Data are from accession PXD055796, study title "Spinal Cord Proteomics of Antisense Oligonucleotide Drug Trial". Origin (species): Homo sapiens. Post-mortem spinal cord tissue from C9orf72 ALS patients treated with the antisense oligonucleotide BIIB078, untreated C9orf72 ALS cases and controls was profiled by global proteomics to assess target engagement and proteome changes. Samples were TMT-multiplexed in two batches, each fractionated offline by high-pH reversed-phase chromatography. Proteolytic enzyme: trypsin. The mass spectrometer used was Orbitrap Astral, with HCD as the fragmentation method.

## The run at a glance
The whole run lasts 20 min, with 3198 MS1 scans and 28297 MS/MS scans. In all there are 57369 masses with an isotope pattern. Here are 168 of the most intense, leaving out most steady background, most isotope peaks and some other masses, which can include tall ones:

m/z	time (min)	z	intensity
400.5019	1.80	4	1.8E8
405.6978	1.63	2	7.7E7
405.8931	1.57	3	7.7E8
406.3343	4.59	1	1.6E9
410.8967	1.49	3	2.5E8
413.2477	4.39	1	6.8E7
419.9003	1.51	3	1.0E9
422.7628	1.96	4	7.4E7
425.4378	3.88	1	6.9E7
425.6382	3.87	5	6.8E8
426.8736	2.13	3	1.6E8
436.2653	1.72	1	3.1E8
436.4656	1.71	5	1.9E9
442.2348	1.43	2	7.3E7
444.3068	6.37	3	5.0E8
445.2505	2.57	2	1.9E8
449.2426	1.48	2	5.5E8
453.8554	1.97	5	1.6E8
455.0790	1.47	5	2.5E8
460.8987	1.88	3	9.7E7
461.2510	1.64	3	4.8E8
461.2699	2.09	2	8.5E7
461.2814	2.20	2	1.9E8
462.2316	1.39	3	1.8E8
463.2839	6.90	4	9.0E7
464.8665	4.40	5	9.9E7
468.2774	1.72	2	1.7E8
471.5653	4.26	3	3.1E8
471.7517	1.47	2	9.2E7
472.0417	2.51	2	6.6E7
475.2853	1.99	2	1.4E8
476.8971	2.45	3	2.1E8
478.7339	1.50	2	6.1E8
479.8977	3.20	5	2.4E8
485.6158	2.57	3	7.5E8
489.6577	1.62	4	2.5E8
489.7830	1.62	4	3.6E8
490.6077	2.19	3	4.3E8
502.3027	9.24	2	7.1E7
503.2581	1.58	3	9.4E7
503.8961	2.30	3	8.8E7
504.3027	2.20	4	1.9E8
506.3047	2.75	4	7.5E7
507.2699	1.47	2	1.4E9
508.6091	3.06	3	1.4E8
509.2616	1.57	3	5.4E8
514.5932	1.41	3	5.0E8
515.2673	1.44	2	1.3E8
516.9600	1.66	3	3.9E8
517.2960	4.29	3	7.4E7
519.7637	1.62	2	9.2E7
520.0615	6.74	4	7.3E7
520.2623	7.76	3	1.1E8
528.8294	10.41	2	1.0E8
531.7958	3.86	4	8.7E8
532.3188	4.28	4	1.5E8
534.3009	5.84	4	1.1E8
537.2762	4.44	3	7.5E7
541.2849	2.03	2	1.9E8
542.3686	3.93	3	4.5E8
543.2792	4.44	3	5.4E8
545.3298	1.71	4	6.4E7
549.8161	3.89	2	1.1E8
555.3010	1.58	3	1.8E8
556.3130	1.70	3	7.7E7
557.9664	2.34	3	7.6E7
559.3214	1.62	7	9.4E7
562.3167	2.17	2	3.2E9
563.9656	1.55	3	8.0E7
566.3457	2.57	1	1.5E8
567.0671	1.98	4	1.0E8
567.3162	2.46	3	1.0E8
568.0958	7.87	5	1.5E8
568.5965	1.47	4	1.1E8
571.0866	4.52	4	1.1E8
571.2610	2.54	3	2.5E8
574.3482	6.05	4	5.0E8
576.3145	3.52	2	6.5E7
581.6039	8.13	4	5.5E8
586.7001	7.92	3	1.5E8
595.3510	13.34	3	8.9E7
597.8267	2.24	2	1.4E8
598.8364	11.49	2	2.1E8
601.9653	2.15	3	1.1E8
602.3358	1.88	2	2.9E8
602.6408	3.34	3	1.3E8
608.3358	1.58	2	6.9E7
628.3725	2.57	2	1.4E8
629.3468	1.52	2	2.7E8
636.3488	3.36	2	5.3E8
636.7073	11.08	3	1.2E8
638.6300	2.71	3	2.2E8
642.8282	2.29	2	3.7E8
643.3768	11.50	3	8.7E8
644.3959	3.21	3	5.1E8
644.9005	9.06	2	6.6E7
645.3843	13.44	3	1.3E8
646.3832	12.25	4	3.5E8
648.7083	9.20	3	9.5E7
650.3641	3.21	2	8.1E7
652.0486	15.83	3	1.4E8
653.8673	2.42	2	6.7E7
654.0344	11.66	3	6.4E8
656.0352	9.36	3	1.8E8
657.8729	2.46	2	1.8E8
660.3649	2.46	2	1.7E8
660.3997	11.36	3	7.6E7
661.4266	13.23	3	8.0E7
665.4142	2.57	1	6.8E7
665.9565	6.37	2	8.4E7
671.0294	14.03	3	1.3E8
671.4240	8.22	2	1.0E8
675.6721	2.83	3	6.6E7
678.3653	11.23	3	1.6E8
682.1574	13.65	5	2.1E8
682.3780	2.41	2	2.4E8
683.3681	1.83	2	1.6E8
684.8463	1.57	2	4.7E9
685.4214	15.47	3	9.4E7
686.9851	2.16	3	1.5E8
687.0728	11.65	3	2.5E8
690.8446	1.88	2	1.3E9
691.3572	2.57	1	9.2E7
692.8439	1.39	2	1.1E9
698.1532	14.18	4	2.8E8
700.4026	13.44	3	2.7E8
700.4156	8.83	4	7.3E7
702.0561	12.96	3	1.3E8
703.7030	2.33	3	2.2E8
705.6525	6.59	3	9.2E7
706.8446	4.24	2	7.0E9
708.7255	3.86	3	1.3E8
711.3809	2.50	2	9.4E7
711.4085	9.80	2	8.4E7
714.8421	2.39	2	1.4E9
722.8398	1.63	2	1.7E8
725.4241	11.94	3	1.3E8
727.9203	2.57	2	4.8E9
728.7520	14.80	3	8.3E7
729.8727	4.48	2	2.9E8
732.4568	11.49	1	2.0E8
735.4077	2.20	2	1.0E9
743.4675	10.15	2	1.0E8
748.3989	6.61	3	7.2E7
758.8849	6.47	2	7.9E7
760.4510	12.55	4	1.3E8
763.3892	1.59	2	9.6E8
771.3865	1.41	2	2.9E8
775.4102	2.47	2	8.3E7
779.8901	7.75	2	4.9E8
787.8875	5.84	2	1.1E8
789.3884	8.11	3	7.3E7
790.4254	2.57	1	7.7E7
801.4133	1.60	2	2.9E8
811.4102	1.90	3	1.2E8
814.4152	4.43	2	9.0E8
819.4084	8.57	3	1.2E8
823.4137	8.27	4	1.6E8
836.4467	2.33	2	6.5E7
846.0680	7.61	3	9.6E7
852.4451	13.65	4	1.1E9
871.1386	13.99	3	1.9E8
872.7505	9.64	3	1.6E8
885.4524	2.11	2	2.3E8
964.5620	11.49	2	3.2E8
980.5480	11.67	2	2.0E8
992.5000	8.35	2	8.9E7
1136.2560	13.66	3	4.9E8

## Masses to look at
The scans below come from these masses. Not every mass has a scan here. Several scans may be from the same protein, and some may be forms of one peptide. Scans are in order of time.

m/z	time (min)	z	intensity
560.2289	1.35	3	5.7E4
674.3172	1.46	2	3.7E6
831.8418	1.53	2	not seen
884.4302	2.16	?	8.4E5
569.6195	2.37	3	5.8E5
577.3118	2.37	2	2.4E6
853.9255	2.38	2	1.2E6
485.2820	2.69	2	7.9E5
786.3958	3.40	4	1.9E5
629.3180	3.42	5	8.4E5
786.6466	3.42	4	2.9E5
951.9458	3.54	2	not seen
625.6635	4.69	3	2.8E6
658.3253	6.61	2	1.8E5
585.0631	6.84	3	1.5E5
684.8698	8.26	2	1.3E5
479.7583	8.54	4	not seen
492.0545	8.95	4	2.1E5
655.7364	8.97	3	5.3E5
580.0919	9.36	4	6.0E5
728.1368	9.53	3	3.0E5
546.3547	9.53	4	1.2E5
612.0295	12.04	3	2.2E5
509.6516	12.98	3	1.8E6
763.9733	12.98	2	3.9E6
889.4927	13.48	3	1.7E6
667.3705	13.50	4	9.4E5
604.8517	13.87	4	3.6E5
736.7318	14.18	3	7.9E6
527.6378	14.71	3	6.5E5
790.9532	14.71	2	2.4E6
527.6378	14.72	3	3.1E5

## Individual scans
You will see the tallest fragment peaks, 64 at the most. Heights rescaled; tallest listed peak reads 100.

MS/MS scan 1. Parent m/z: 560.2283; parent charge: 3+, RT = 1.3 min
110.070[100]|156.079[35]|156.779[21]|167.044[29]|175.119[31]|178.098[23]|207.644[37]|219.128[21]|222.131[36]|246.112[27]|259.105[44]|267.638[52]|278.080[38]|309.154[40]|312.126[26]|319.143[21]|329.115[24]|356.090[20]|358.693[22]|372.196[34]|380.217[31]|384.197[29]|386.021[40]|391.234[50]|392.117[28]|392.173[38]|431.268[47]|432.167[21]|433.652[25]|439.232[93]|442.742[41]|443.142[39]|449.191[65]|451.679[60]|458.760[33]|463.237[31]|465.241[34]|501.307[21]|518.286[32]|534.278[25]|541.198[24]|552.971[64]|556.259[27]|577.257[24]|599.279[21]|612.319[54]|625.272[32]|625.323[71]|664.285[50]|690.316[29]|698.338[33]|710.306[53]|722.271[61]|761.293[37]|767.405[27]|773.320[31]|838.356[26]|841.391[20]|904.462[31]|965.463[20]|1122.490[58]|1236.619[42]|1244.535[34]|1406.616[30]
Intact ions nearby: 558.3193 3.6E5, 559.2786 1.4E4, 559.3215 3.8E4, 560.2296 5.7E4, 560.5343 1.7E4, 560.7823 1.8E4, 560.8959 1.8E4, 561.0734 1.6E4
Call: [+304.2071]-C[+57.0215]C[+57.0215]M[+15.9949]ENSQGC[+57.0215]GR
Match confidence: probable
Other possibilities: none
Peak identities:
175.119  y1
392.173  y3
432.167  y4-NH3
449.191  y4
465.241  b1
577.257  y5
625.272  b2
664.285  y6
761.293  y7-NH3

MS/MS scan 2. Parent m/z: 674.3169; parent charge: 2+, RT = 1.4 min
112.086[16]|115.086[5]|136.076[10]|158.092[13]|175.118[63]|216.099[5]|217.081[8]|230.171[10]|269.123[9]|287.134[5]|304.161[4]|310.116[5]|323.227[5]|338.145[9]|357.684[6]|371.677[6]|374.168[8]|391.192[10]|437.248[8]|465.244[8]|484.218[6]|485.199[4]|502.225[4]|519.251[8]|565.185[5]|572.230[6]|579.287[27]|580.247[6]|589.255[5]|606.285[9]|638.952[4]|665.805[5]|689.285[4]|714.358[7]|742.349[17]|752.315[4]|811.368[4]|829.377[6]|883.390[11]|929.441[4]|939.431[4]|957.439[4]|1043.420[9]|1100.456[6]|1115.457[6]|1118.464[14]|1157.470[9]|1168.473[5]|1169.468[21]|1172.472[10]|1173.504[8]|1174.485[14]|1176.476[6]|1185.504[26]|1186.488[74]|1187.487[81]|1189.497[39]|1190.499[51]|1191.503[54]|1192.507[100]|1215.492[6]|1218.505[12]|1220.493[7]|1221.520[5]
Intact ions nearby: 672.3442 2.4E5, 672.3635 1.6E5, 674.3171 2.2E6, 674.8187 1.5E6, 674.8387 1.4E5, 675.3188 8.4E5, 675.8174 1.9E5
Call: [+304.2071]-C[+57.0215]NYSQSER
Match confidence: confident
Other possibilities: none
Peak identities:
112.086  imm R-NH3
136.076  imm Y
158.092  y1-NH3
175.118  y1
287.134  y2-NH3
304.161  y2
374.168  y3-NH3
391.192  y3
437.248  a1
465.244  b1
502.225  y4-NH3
519.251  y4
579.287  b2
589.255  y5-NH3
606.285  y5
665.805  p-NH3^2
714.358  a3
742.349  b3
752.315  y6-NH3
811.368  b4-H2O
829.377  b4
883.390  y7
929.441  a5
939.431  b5-H2O
957.439  b5
1173.504  b7

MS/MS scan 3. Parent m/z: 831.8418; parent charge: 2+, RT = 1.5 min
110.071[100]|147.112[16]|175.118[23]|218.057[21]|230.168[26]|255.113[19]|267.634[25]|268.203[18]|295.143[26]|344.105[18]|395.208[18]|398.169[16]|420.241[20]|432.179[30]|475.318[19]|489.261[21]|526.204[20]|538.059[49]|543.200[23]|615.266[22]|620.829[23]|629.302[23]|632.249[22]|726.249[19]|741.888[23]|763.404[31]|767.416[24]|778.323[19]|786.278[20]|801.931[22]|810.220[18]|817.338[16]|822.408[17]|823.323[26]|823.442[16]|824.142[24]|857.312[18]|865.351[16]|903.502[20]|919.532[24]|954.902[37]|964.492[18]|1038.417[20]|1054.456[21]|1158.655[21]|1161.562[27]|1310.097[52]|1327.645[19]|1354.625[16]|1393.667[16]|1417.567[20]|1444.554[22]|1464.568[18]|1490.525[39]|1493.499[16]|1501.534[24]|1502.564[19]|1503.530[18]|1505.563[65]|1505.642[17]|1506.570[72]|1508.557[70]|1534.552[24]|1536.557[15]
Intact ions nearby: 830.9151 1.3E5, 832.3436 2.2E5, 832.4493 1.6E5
Call: [+304.2071]-C[+57.0215]C[+57.0215]MENSQGC[+57.0215]GR
Match confidence: probable
Other possibilities: none
Peak identities:
175.118  y1
778.323  y7
823.323  p-NH3^2
1038.417  y9

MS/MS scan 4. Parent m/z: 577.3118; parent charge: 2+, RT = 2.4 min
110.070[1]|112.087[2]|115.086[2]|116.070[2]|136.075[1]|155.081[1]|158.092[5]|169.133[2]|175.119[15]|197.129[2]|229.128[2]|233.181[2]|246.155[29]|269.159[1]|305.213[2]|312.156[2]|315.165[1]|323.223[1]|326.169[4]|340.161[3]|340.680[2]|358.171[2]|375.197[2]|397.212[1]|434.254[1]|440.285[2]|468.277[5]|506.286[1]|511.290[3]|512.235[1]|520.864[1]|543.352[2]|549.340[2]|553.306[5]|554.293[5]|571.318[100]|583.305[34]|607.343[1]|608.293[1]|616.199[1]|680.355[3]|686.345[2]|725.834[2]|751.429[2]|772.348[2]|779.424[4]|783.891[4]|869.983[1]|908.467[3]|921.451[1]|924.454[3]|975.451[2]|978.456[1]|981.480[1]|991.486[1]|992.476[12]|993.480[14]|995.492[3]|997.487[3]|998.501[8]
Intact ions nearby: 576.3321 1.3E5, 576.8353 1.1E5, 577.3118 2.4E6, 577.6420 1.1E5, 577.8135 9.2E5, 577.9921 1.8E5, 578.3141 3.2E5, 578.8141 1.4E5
Call: [+304.2071]-YDPVEAR
Match confidence: confident
Other possibilities: none
Peak identities:
112.087  imm R-NH3
136.075  imm Y
158.092  y1-NH3
169.133  int PV-CO
175.119  y1
197.129  int PV
229.128  y2-NH3
246.155  y2
305.213  whole tag
312.156  int DPV
326.169  int PVE
358.171  y3-NH3
375.197  y3
440.285  a1
468.277  b1
553.306  y5-H2O
554.293  y5-NH3
571.318  y5
583.305  b2
680.355  b3
686.345  y6
751.429  a4
779.424  b4
908.467  b5

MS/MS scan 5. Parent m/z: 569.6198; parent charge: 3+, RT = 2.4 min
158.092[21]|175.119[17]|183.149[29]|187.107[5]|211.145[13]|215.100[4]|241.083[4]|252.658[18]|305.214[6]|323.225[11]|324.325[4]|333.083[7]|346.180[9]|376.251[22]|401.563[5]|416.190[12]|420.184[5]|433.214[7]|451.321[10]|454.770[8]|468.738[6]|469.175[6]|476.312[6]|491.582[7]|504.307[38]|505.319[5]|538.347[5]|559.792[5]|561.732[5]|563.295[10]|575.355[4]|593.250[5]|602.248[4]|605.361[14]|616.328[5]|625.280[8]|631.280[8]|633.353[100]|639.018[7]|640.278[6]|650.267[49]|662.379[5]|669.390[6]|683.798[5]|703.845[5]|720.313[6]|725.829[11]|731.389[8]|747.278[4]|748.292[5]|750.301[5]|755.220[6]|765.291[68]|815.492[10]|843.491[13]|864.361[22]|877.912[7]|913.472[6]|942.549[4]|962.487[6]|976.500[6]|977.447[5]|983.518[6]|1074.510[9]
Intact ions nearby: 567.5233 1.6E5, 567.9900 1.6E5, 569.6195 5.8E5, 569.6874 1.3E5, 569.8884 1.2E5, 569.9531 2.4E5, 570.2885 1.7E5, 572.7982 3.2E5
Call: [+304.2071]-AQEPLVDGC[+57.0215]SGGGR
Match confidence: confident
Other possibilities: none
Peak identities:
158.092  y1-NH3
175.119  y1
183.149  int PL-CO
187.107  int VD-CO
211.145  int PL
215.100  int VD
305.214  whole tag
333.083  int DGC[+57.0215]
346.180  y4
376.251  b1
416.190  y5-NH3
433.214  y5
476.312  a2
504.307  b2
593.250  y6
605.361  a3
616.328  b3-NH3
633.353  b3
650.267  y7
747.278  y8-H2O
765.291  y8
815.492  a5
843.491  b5
864.361  y9
942.549  b6
977.447  y10
1074.510  y11

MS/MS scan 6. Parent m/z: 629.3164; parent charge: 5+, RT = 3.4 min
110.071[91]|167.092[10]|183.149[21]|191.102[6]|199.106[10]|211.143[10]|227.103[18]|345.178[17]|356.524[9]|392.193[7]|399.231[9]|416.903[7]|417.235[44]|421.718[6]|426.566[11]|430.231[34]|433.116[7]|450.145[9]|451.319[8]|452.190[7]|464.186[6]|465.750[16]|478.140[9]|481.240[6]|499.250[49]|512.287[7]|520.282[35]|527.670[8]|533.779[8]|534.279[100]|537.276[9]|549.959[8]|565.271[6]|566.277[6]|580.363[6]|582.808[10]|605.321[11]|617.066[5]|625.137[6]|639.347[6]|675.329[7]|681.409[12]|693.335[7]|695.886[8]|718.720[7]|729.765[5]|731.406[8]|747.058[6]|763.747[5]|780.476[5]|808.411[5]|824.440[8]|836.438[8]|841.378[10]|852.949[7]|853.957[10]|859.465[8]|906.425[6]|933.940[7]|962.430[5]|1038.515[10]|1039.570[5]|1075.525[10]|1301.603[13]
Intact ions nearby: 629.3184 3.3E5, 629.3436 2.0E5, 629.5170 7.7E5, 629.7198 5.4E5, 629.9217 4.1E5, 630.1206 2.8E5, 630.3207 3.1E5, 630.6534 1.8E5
Call: [+304.2071]-REGPDAHPILAADGHPELGPDGHPGPGTA
Match confidence: confident
Other possibilities: none
Peak identities:
110.071  imm H
183.149  int PI-CO
191.102  y2
199.106  int PE-CO
211.143  int PI
227.103  int PE
345.178  y4
356.524  b7^3
421.718  b5-NH3^2
426.566  b9^3
430.231  b5^2
465.750  b6^2
481.240  y6-H2O
499.250  y6
534.279  b7^2
549.959  b13^3
582.808  b8^2
639.347  b9^2
675.329  y8-H2O
693.335  y8
695.886  b10^2
731.406  b11^2
824.440  b13^2
836.438  b22^3
841.378  y18^2
852.949  b14^2
859.465  b5
962.430  y11
1038.515  y22^2
1075.525  y12
1301.603  y14

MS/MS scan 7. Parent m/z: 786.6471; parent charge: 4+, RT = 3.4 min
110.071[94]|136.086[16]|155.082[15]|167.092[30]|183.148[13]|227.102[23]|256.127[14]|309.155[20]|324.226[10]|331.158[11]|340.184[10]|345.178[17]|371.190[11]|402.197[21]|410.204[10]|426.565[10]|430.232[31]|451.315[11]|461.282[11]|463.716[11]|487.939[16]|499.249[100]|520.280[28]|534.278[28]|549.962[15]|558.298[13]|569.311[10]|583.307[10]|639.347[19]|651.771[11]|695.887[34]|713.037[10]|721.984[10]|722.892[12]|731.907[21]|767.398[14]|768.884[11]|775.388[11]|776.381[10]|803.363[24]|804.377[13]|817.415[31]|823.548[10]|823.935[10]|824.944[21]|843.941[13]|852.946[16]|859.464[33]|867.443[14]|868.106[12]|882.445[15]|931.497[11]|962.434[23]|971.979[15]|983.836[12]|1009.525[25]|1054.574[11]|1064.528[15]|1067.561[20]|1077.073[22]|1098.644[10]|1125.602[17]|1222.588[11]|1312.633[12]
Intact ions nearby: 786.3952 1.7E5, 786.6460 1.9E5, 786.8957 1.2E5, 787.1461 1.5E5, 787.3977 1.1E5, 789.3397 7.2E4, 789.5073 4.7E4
Call: [+304.2071]-REGPDAHPILAADGHPELGPDGHPGPGTA selected as M+1
Match confidence: probable
Other possibilities: none
Peak identities:
110.071  imm H
155.082  int GP
227.102  int PE
256.127  int PGT
309.155  int PGPG
324.226  int PIL
340.184  int PEL
345.178  y4
371.190  int LAAD
402.197  y5
410.204  int PGPGT
426.565  b9^3
430.232  b5^2
461.282  int HPIL
487.939  b11^3
499.249  y6
534.278  b7^2
549.962  b13^3
639.347  b9^2
695.887  b10^2
722.892  b11-NH3^2
817.415  b21^3
843.941  b14-H2O^2
852.946  b14^2
859.464  b5
962.434  y11
1067.561  b7

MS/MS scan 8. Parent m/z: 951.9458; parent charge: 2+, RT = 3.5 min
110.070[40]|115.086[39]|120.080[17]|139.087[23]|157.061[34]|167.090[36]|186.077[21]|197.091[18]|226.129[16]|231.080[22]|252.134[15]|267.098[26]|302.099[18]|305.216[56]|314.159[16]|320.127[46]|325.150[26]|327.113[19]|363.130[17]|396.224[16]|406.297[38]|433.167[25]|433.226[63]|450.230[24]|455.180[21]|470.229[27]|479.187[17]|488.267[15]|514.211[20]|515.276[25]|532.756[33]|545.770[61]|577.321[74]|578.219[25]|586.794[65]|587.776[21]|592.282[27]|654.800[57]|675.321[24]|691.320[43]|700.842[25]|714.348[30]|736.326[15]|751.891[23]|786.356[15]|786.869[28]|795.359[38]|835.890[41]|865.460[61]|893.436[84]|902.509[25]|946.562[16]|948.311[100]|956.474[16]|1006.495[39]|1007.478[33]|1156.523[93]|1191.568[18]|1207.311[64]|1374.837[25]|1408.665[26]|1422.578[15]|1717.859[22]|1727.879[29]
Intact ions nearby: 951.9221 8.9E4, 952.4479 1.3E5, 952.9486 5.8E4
Call: [+304.2071]-GSGAC[+57.0215]GVNTM[+15.9949]ASSAVVD
Match confidence: probable
Other possibilities: none
Peak identities:
305.216  whole tag
577.321  b4
795.359  y8
893.436  b7
1007.478  b8
1191.568  b10-CH4SO

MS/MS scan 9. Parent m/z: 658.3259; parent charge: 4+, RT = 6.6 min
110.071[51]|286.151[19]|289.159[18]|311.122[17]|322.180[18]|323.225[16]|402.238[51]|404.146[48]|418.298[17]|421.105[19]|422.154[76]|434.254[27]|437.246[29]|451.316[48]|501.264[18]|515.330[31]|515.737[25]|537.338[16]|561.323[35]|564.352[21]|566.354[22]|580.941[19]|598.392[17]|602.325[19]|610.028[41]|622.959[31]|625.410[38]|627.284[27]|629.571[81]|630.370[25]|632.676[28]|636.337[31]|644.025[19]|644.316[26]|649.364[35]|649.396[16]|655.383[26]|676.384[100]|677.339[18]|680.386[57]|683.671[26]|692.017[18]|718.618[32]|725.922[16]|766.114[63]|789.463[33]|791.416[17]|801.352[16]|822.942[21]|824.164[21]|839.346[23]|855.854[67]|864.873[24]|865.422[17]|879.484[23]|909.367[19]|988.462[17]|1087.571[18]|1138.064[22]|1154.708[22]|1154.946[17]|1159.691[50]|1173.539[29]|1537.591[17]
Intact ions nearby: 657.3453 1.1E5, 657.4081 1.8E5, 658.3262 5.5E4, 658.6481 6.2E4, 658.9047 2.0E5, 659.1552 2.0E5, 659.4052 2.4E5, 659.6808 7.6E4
Call: [+304.2071]-EIELLC[+57.0215]QEHGQENDDLVQR selected as M+1
Match confidence: likely
Other possibilities: none
Peak identities:
110.071  imm H
286.151  y2-NH3
402.238  y3
434.254  b1
515.330  y4
676.384  b3
789.463  b4
855.854  y14-NH3^2
988.462  y8
1173.539  y10

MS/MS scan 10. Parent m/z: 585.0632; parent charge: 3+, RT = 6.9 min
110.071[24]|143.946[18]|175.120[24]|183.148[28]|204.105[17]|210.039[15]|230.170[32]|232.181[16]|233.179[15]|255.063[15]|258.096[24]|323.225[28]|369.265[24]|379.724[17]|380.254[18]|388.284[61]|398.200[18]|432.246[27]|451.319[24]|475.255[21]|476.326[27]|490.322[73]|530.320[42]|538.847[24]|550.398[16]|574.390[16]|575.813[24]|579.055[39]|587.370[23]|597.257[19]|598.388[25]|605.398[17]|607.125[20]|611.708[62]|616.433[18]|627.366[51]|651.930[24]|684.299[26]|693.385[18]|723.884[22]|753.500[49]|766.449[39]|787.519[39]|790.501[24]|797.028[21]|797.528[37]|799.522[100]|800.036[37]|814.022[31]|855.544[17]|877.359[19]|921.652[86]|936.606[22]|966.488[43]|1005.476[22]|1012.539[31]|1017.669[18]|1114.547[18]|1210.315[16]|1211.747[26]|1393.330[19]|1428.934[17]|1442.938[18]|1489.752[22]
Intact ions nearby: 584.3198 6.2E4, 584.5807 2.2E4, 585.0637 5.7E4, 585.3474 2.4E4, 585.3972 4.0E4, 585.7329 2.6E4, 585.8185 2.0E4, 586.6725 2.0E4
Call: unassigned

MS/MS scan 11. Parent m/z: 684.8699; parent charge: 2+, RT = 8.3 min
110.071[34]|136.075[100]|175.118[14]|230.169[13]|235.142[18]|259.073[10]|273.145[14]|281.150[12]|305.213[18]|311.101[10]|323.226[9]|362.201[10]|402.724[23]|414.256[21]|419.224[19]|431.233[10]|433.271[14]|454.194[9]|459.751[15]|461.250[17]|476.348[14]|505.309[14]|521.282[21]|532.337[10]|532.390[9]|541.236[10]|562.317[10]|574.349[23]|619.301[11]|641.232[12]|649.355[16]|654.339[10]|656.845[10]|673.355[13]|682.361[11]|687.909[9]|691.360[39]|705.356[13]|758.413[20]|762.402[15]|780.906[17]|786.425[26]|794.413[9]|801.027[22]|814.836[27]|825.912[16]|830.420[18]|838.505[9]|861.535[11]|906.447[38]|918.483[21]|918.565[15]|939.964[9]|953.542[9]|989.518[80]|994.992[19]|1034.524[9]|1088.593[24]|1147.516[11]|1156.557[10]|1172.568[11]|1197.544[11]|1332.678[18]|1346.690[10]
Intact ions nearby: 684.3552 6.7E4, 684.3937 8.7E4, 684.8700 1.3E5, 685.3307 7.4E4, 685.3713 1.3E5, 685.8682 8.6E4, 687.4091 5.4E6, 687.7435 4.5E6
Call: [+304.2071]-QEELGGAVYV
Match confidence: confident
Other possibilities: none
Peak identities:
136.075  imm Y
281.150  y2
305.213  whole tag
433.271  b1
562.317  b2
673.355  b3-H2O
691.360  b3
918.483  b6
989.518  b7
1088.593  b8

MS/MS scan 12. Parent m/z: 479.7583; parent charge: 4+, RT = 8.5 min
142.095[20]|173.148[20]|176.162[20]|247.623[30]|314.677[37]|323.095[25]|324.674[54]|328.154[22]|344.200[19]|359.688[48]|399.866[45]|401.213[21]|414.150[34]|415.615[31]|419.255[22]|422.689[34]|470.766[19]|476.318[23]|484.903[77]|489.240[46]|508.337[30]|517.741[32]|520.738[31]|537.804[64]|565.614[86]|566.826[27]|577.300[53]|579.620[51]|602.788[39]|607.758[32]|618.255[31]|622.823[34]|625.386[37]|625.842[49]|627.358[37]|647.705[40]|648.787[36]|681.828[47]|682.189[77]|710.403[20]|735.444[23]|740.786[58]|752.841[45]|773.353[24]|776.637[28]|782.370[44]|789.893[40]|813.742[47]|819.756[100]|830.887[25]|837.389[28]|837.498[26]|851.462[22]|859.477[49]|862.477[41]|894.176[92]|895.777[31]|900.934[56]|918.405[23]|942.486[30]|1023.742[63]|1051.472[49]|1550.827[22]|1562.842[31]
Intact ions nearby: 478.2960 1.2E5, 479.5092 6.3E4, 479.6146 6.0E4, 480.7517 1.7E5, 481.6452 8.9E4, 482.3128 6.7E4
Call: no peptide assigned

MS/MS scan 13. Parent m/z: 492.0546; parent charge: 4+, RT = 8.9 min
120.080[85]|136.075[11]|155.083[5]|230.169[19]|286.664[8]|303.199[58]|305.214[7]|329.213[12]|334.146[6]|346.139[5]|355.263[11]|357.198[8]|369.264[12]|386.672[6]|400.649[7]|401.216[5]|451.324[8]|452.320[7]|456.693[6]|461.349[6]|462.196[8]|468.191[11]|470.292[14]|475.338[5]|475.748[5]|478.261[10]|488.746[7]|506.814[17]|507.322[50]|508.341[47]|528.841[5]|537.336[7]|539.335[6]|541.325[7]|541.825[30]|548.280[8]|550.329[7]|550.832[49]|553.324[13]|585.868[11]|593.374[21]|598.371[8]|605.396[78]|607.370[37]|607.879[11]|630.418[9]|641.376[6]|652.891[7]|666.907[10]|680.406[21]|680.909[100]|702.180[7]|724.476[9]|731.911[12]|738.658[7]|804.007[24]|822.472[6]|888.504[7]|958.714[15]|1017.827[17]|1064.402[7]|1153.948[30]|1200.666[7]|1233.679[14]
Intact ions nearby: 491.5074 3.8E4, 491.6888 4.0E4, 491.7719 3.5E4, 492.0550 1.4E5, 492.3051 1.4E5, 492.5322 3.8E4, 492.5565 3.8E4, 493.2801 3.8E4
Call: [+304.2071]-K[+304.2071]FESLFPGK[+304.2071]
Match confidence: confident
Other possibilities: none
Peak identities:
120.080  imm F
155.083  int PG
303.199  y3^2
305.214  whole tag
369.264  b1^2
451.324  y1
507.322  b3^2
508.341  y2
541.325  y7^2
541.825  b4-H2O^2
550.832  b4^2
598.371  b5-H2O^2
605.396  y3
607.370  b5^2
680.909  b6^2

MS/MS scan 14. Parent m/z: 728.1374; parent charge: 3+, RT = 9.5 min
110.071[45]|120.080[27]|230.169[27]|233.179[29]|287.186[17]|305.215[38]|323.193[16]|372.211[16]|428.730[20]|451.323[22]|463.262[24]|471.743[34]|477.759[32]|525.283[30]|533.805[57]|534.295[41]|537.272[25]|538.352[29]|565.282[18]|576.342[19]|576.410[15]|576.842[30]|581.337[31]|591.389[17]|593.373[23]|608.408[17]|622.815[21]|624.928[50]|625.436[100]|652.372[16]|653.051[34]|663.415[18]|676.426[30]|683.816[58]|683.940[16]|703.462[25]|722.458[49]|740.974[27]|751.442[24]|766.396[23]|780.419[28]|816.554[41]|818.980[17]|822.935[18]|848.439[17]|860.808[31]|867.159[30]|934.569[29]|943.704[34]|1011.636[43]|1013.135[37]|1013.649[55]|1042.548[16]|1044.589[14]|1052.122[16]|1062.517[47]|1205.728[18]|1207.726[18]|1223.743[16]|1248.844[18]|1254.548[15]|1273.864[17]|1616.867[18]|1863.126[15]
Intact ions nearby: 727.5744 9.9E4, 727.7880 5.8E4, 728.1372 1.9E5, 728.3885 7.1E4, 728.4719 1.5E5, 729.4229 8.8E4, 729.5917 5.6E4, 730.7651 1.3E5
Call: [+304.2071]-TLALIK[+304.2071]PDAISK[+304.2071]
Match confidence: probable
Other possibilities: none
Peak identities:
305.215  whole tag
451.323  y1
538.352  y2
624.928  b6^2
683.940  y7^2
703.462  b4
722.458  p-NH3^3
816.554  b5
934.569  y6
1248.844  b6

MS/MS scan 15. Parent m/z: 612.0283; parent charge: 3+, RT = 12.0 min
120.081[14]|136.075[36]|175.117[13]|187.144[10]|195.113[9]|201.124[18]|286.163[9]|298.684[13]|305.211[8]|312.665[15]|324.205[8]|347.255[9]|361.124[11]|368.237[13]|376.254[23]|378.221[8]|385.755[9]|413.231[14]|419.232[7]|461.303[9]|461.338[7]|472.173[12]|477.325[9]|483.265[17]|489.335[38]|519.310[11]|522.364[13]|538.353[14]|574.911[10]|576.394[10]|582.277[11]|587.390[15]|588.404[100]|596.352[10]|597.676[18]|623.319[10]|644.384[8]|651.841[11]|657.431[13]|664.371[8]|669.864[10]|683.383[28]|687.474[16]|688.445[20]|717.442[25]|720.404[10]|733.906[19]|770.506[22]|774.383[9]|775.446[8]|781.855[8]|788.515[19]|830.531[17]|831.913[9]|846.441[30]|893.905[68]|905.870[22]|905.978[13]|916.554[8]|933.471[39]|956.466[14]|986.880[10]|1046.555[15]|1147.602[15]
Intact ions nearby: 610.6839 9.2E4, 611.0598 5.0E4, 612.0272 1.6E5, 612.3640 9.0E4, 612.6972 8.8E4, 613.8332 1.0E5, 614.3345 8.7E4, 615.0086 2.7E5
Call: [+304.2071]-AIVVTLSYSLQT[-18.0106]PR
Match confidence: probable
Other possibilities: none
Peak identities:
136.075  imm Y
175.117  y1
201.124  int VT
298.684  y5^2
305.211  whole tag
376.254  b1
461.338  a2
483.265  y4
489.335  b2
588.404  b3
596.352  y5
664.371  y12-H2O^2
683.383  y6
687.474  b4
770.506  b5-H2O
788.515  b5
846.441  y7
933.471  y8
1046.555  y9
1147.602  y10

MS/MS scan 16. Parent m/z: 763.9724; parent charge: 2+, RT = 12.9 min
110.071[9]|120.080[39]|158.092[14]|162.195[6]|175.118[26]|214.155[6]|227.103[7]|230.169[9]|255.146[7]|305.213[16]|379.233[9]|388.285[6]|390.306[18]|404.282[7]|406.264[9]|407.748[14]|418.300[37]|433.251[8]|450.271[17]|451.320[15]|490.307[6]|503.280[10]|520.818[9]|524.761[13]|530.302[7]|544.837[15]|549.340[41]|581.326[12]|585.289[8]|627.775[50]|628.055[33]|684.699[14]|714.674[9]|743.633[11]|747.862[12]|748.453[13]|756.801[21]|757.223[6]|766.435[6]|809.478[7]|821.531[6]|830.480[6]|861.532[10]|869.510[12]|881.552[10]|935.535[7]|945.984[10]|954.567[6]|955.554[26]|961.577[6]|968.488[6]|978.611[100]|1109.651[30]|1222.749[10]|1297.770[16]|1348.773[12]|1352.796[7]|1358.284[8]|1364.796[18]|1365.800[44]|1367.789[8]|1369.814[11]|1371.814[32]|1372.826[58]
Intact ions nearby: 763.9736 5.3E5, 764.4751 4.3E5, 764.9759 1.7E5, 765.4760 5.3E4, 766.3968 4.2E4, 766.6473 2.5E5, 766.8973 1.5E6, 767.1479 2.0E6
Call: [+304.2071]-IMPPALALQLR
Match confidence: probable
Other possibilities: none
Peak identities:
158.092  y1-NH3
175.118  y1
305.213  whole tag
379.233  int PPAL
390.306  a1
418.300  b1
450.271  int PPALA
549.340  b2
881.552  y8
961.577  y9-NH3
978.611  y9
1109.651  y10

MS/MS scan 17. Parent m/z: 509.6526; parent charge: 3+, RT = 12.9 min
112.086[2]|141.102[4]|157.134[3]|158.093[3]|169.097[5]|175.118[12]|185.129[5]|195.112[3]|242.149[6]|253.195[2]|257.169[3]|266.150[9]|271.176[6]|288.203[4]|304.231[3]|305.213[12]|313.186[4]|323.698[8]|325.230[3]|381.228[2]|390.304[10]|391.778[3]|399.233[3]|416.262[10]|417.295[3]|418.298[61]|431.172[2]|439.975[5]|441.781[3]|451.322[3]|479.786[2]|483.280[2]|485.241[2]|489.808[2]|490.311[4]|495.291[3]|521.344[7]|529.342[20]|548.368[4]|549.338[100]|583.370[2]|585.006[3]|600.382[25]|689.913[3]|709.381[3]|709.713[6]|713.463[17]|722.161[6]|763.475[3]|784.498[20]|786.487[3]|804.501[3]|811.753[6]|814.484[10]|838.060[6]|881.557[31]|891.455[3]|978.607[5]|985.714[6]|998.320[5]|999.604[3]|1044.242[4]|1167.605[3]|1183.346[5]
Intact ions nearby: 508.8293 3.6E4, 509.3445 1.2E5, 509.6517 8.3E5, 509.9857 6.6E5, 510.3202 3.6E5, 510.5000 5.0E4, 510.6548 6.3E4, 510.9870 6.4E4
The same neutral mass as scan 16, in a different charge state and at about the same time. Shared peaks include scan 16's b1, b2, y1, y8 and y9.
Call: [+304.2071]-IMPPALALQLR
Match confidence: confident
Other possibilities: none
Peak identities:
112.086  imm R-NH3
141.102  int PA-CO
157.134  int AL-CO
158.093  y1-NH3
169.097  int PA
175.118  y1
185.129  int AL
195.112  int PP
242.149  int LQ
266.150  int PPA
271.176  y2-NH3
288.203  y2
305.213  whole tag
313.186  int ALQ
390.304  a1
399.233  y3-NH3
416.262  y3
418.298  b1
489.808  y9^2
521.344  a2
529.342  y4
549.338  b2
600.382  y5
713.463  y6
784.498  y7
786.487  a5
814.484  b5
881.557  y8
978.607  y9

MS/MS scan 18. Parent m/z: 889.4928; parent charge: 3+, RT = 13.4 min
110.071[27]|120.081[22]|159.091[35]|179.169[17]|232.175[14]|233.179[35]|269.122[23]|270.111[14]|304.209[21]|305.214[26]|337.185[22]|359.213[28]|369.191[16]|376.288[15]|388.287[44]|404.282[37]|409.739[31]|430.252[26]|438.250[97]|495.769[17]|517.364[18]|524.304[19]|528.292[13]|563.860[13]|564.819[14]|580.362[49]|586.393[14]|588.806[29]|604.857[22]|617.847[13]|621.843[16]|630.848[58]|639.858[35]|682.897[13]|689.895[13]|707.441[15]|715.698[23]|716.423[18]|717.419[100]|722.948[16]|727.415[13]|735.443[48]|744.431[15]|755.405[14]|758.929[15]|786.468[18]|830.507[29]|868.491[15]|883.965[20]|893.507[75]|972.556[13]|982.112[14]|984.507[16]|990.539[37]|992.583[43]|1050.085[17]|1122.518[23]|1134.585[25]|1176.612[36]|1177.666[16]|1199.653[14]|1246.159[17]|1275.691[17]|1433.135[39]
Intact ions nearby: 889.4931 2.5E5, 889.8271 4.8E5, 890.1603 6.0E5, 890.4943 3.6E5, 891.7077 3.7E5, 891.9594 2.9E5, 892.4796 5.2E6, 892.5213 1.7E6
Call: [+304.2071]-VLSMTGVGQTLVWC[+57.0215]LHK[+304.2071]E
Match confidence: confident
Other possibilities: none
Peak identities:
110.071  imm H
159.091  imm W
305.214  whole tag
359.213  y3^2
376.288  a1
404.282  b1
495.769  y5^2
517.364  b2
580.362  y2
586.393  b3-H2O
588.806  y6^2
707.441  a4
717.419  y3
735.443  b4
830.507  y4
893.507  b6
990.539  y5
992.583  b7
1176.612  y6
1177.666  b9
1275.691  y7

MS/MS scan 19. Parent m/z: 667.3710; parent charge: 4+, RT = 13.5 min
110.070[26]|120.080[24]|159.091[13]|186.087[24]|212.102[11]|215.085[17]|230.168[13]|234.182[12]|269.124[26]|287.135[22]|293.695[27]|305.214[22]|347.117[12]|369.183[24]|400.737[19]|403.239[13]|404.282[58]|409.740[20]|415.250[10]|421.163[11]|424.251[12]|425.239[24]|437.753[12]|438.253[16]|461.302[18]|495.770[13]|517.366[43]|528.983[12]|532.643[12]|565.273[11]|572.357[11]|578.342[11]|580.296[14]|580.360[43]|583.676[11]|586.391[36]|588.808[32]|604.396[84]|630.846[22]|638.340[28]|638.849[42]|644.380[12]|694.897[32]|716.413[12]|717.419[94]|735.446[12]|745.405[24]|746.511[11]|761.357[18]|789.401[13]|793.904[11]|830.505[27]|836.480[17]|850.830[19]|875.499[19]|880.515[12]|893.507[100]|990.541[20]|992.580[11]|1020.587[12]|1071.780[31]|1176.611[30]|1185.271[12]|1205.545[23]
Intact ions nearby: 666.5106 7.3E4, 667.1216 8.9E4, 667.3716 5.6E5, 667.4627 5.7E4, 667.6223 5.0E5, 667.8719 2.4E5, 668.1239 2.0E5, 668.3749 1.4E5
Same neutral mass as scan 18, at another charge and at about the same time. Recurring here: scan 18's b7, y2, y3, y4, y5, y5^2, y6 and y6^2.
Call: [+304.2071]-VLSMTGVGQTLVWC[+57.0215]LHK[+304.2071]E
Match confidence: confident
Other possibilities: none
Peak identities:
110.070  imm H
159.091  imm W
186.087  int GQ
269.124  int GQT-H2O
287.135  int GQT
305.214  whole tag
347.117  int WC[+57.0215]
404.282  b1
495.770  y5^2
517.366  b2
580.296  y6-NH3^2
580.360  y2
586.391  b3-H2O
588.808  y6^2
604.396  b3
638.340  y7^2
717.419  y3
735.446  b4
745.405  y9^2
830.505  y4
836.480  b5
875.499  b6-H2O
893.507  b6
990.541  y5
992.580  b7
1176.611  y6

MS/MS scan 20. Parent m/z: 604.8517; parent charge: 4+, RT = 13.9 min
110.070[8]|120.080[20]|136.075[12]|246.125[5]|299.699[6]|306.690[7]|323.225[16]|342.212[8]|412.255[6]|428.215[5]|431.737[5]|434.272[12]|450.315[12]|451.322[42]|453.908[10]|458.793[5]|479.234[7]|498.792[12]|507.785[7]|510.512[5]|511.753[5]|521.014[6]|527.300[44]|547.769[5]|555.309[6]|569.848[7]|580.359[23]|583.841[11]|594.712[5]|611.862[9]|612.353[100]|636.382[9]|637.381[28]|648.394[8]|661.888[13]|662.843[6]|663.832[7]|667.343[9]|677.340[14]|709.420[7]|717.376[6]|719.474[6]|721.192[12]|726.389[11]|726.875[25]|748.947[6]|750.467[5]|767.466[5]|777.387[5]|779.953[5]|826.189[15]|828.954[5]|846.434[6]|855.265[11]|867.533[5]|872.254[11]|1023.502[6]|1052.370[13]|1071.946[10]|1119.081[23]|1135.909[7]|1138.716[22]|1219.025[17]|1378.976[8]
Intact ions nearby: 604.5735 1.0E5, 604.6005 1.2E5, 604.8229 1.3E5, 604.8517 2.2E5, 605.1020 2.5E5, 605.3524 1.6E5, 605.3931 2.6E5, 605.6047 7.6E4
Call: [+304.2071]-VAHALAEGLGVIAC[+57.0215]IGEK[+304.2071]
Match confidence: confident
Other possibilities: none
Peak identities:
110.070  imm H
306.690  b3^2
342.212  b4^2
434.272  b6^2
451.322  y1
498.792  b7^2
527.300  b8^2
580.359  y2
583.841  b9^2
612.353  b10^2
637.381  y3
661.888  b11^2
709.420  b12-H2O^2
750.467  y4
867.533  b6

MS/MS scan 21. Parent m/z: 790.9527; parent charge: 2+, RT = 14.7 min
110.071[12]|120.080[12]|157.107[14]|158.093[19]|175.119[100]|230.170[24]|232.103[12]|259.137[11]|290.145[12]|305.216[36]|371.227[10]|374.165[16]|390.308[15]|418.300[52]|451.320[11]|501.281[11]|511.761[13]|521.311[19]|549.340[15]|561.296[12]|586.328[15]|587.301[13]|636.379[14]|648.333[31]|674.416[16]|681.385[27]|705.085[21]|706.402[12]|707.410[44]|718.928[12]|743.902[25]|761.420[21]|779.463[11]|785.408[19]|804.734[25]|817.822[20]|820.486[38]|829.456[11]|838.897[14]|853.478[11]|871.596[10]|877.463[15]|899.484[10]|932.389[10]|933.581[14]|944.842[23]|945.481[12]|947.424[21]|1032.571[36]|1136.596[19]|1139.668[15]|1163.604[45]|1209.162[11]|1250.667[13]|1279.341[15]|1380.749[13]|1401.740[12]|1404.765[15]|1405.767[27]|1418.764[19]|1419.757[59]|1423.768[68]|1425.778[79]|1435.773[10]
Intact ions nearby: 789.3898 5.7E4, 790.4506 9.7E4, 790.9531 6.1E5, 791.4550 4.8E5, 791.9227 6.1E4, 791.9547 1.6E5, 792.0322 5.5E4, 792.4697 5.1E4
Call: [+304.2071]-LMSALLSGLTDR
Match confidence: confident
Other possibilities: none
Peak identities:
157.107  y1-H2O
158.093  y1-NH3
175.119  y1
290.145  y2
305.216  whole tag
371.227  int LLSG
374.165  y3-NH3
390.308  a1
418.300  b1
549.340  b2
561.296  y5
636.379  b3
648.333  y6
707.410  b4
761.420  y7
820.486  b5
933.581  b6
1032.571  y10
1163.604  y11

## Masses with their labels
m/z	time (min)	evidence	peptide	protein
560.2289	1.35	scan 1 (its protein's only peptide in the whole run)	[+304.2071]-C[+57.0215]C[+57.0215]M[+15.9949]ENSQGC[+57.0215]GR	TSPAN9 (rests on one peptide)
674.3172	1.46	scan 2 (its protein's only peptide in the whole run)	[+304.2071]-C[+57.0215]NYSQSER	ZC3HAV1 (rests on one peptide)
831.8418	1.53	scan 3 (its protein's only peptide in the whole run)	[+304.2071]-C[+57.0215]C[+57.0215]MENSQGC[+57.0215]GR	TSPAN9 (rests on one peptide)
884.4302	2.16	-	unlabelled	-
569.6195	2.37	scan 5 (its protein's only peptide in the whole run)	[+304.2071]-AQEPLVDGC[+57.0215]SGGGR	ERMP1 (rests on one peptide)
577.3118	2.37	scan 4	[+304.2071]-YDPVEAR	MAPRE2
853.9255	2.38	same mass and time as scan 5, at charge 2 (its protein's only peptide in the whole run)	[+304.2071]-AQEPLVDGC[+57.0215]SGGGR	ERMP1 (rests on one peptide)
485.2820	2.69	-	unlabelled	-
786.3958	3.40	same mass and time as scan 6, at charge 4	[+304.2071]-REGPDAHPILAADGHPELGPDGHPGPGTA	ITGA7
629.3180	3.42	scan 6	[+304.2071]-REGPDAHPILAADGHPELGPDGHPGPGTA	ITGA7
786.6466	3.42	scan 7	[+304.2071]-REGPDAHPILAADGHPELGPDGHPGPGTA selected as M+1	ITGA7
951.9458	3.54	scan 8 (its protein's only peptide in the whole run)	[+304.2071]-GSGAC[+57.0215]GVNTM[+15.9949]ASSAVVD	CTSF (rests on one peptide)
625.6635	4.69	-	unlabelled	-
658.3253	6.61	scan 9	[+304.2071]-EIELLC[+57.0215]QEHGQENDDLVQR selected as M+1 (uncertain)	MAPRE2, if the peptide is right
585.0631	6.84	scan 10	unlabelled	-
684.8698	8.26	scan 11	[+304.2071]-QEELGGAVYV	ITGA7
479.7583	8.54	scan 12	unlabelled	-
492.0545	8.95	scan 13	[+304.2071]-K[+304.2071]FESLFPGK[+304.2071]	FLII
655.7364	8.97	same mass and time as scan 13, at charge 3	[+304.2071]-K[+304.2071]FESLFPGK[+304.2071]	FLII
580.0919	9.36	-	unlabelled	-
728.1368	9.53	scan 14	[+304.2071]-TLALIK[+304.2071]PDAISK[+304.2071]	NME7
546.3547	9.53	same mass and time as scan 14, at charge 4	[+304.2071]-TLALIK[+304.2071]PDAISK[+304.2071]	NME7
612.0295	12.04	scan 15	[+304.2071]-AIVVTLSYSLQT[-18.0106]PR	ITGA7
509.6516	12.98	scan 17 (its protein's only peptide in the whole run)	[+304.2071]-IMPPALALQLR	SRPX (rests on one peptide)
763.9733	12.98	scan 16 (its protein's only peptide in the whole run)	[+304.2071]-IMPPALALQLR	SRPX (rests on one peptide)
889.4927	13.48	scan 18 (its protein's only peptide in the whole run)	[+304.2071]-VLSMTGVGQTLVWC[+57.0215]LHK[+304.2071]E	GCHFR (rests on one peptide)
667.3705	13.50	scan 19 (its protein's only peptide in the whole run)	[+304.2071]-VLSMTGVGQTLVWC[+57.0215]LHK[+304.2071]E	GCHFR (rests on one peptide)
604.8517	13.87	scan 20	[+304.2071]-VAHALAEGLGVIAC[+57.0215]IGEK[+304.2071]	TPI1
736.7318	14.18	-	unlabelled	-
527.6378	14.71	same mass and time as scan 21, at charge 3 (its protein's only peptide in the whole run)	[+304.2071]-LMSALLSGLTDR	ECPAS (rests on one peptide)
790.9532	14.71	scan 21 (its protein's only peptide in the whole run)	[+304.2071]-LMSALLSGLTDR	ECPAS (rests on one peptide)
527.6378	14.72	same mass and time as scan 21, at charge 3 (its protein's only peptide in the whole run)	[+304.2071]-LMSALLSGLTDR	ECPAS (rests on one peptide)

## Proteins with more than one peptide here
- Scans 6, 7, 11 and 15: 3 peptides of Integrin alpha-7 (ITGA7, Q13683). These scans cover residues 392-401, 632-645 and 1153-1181 of its 1181 residues.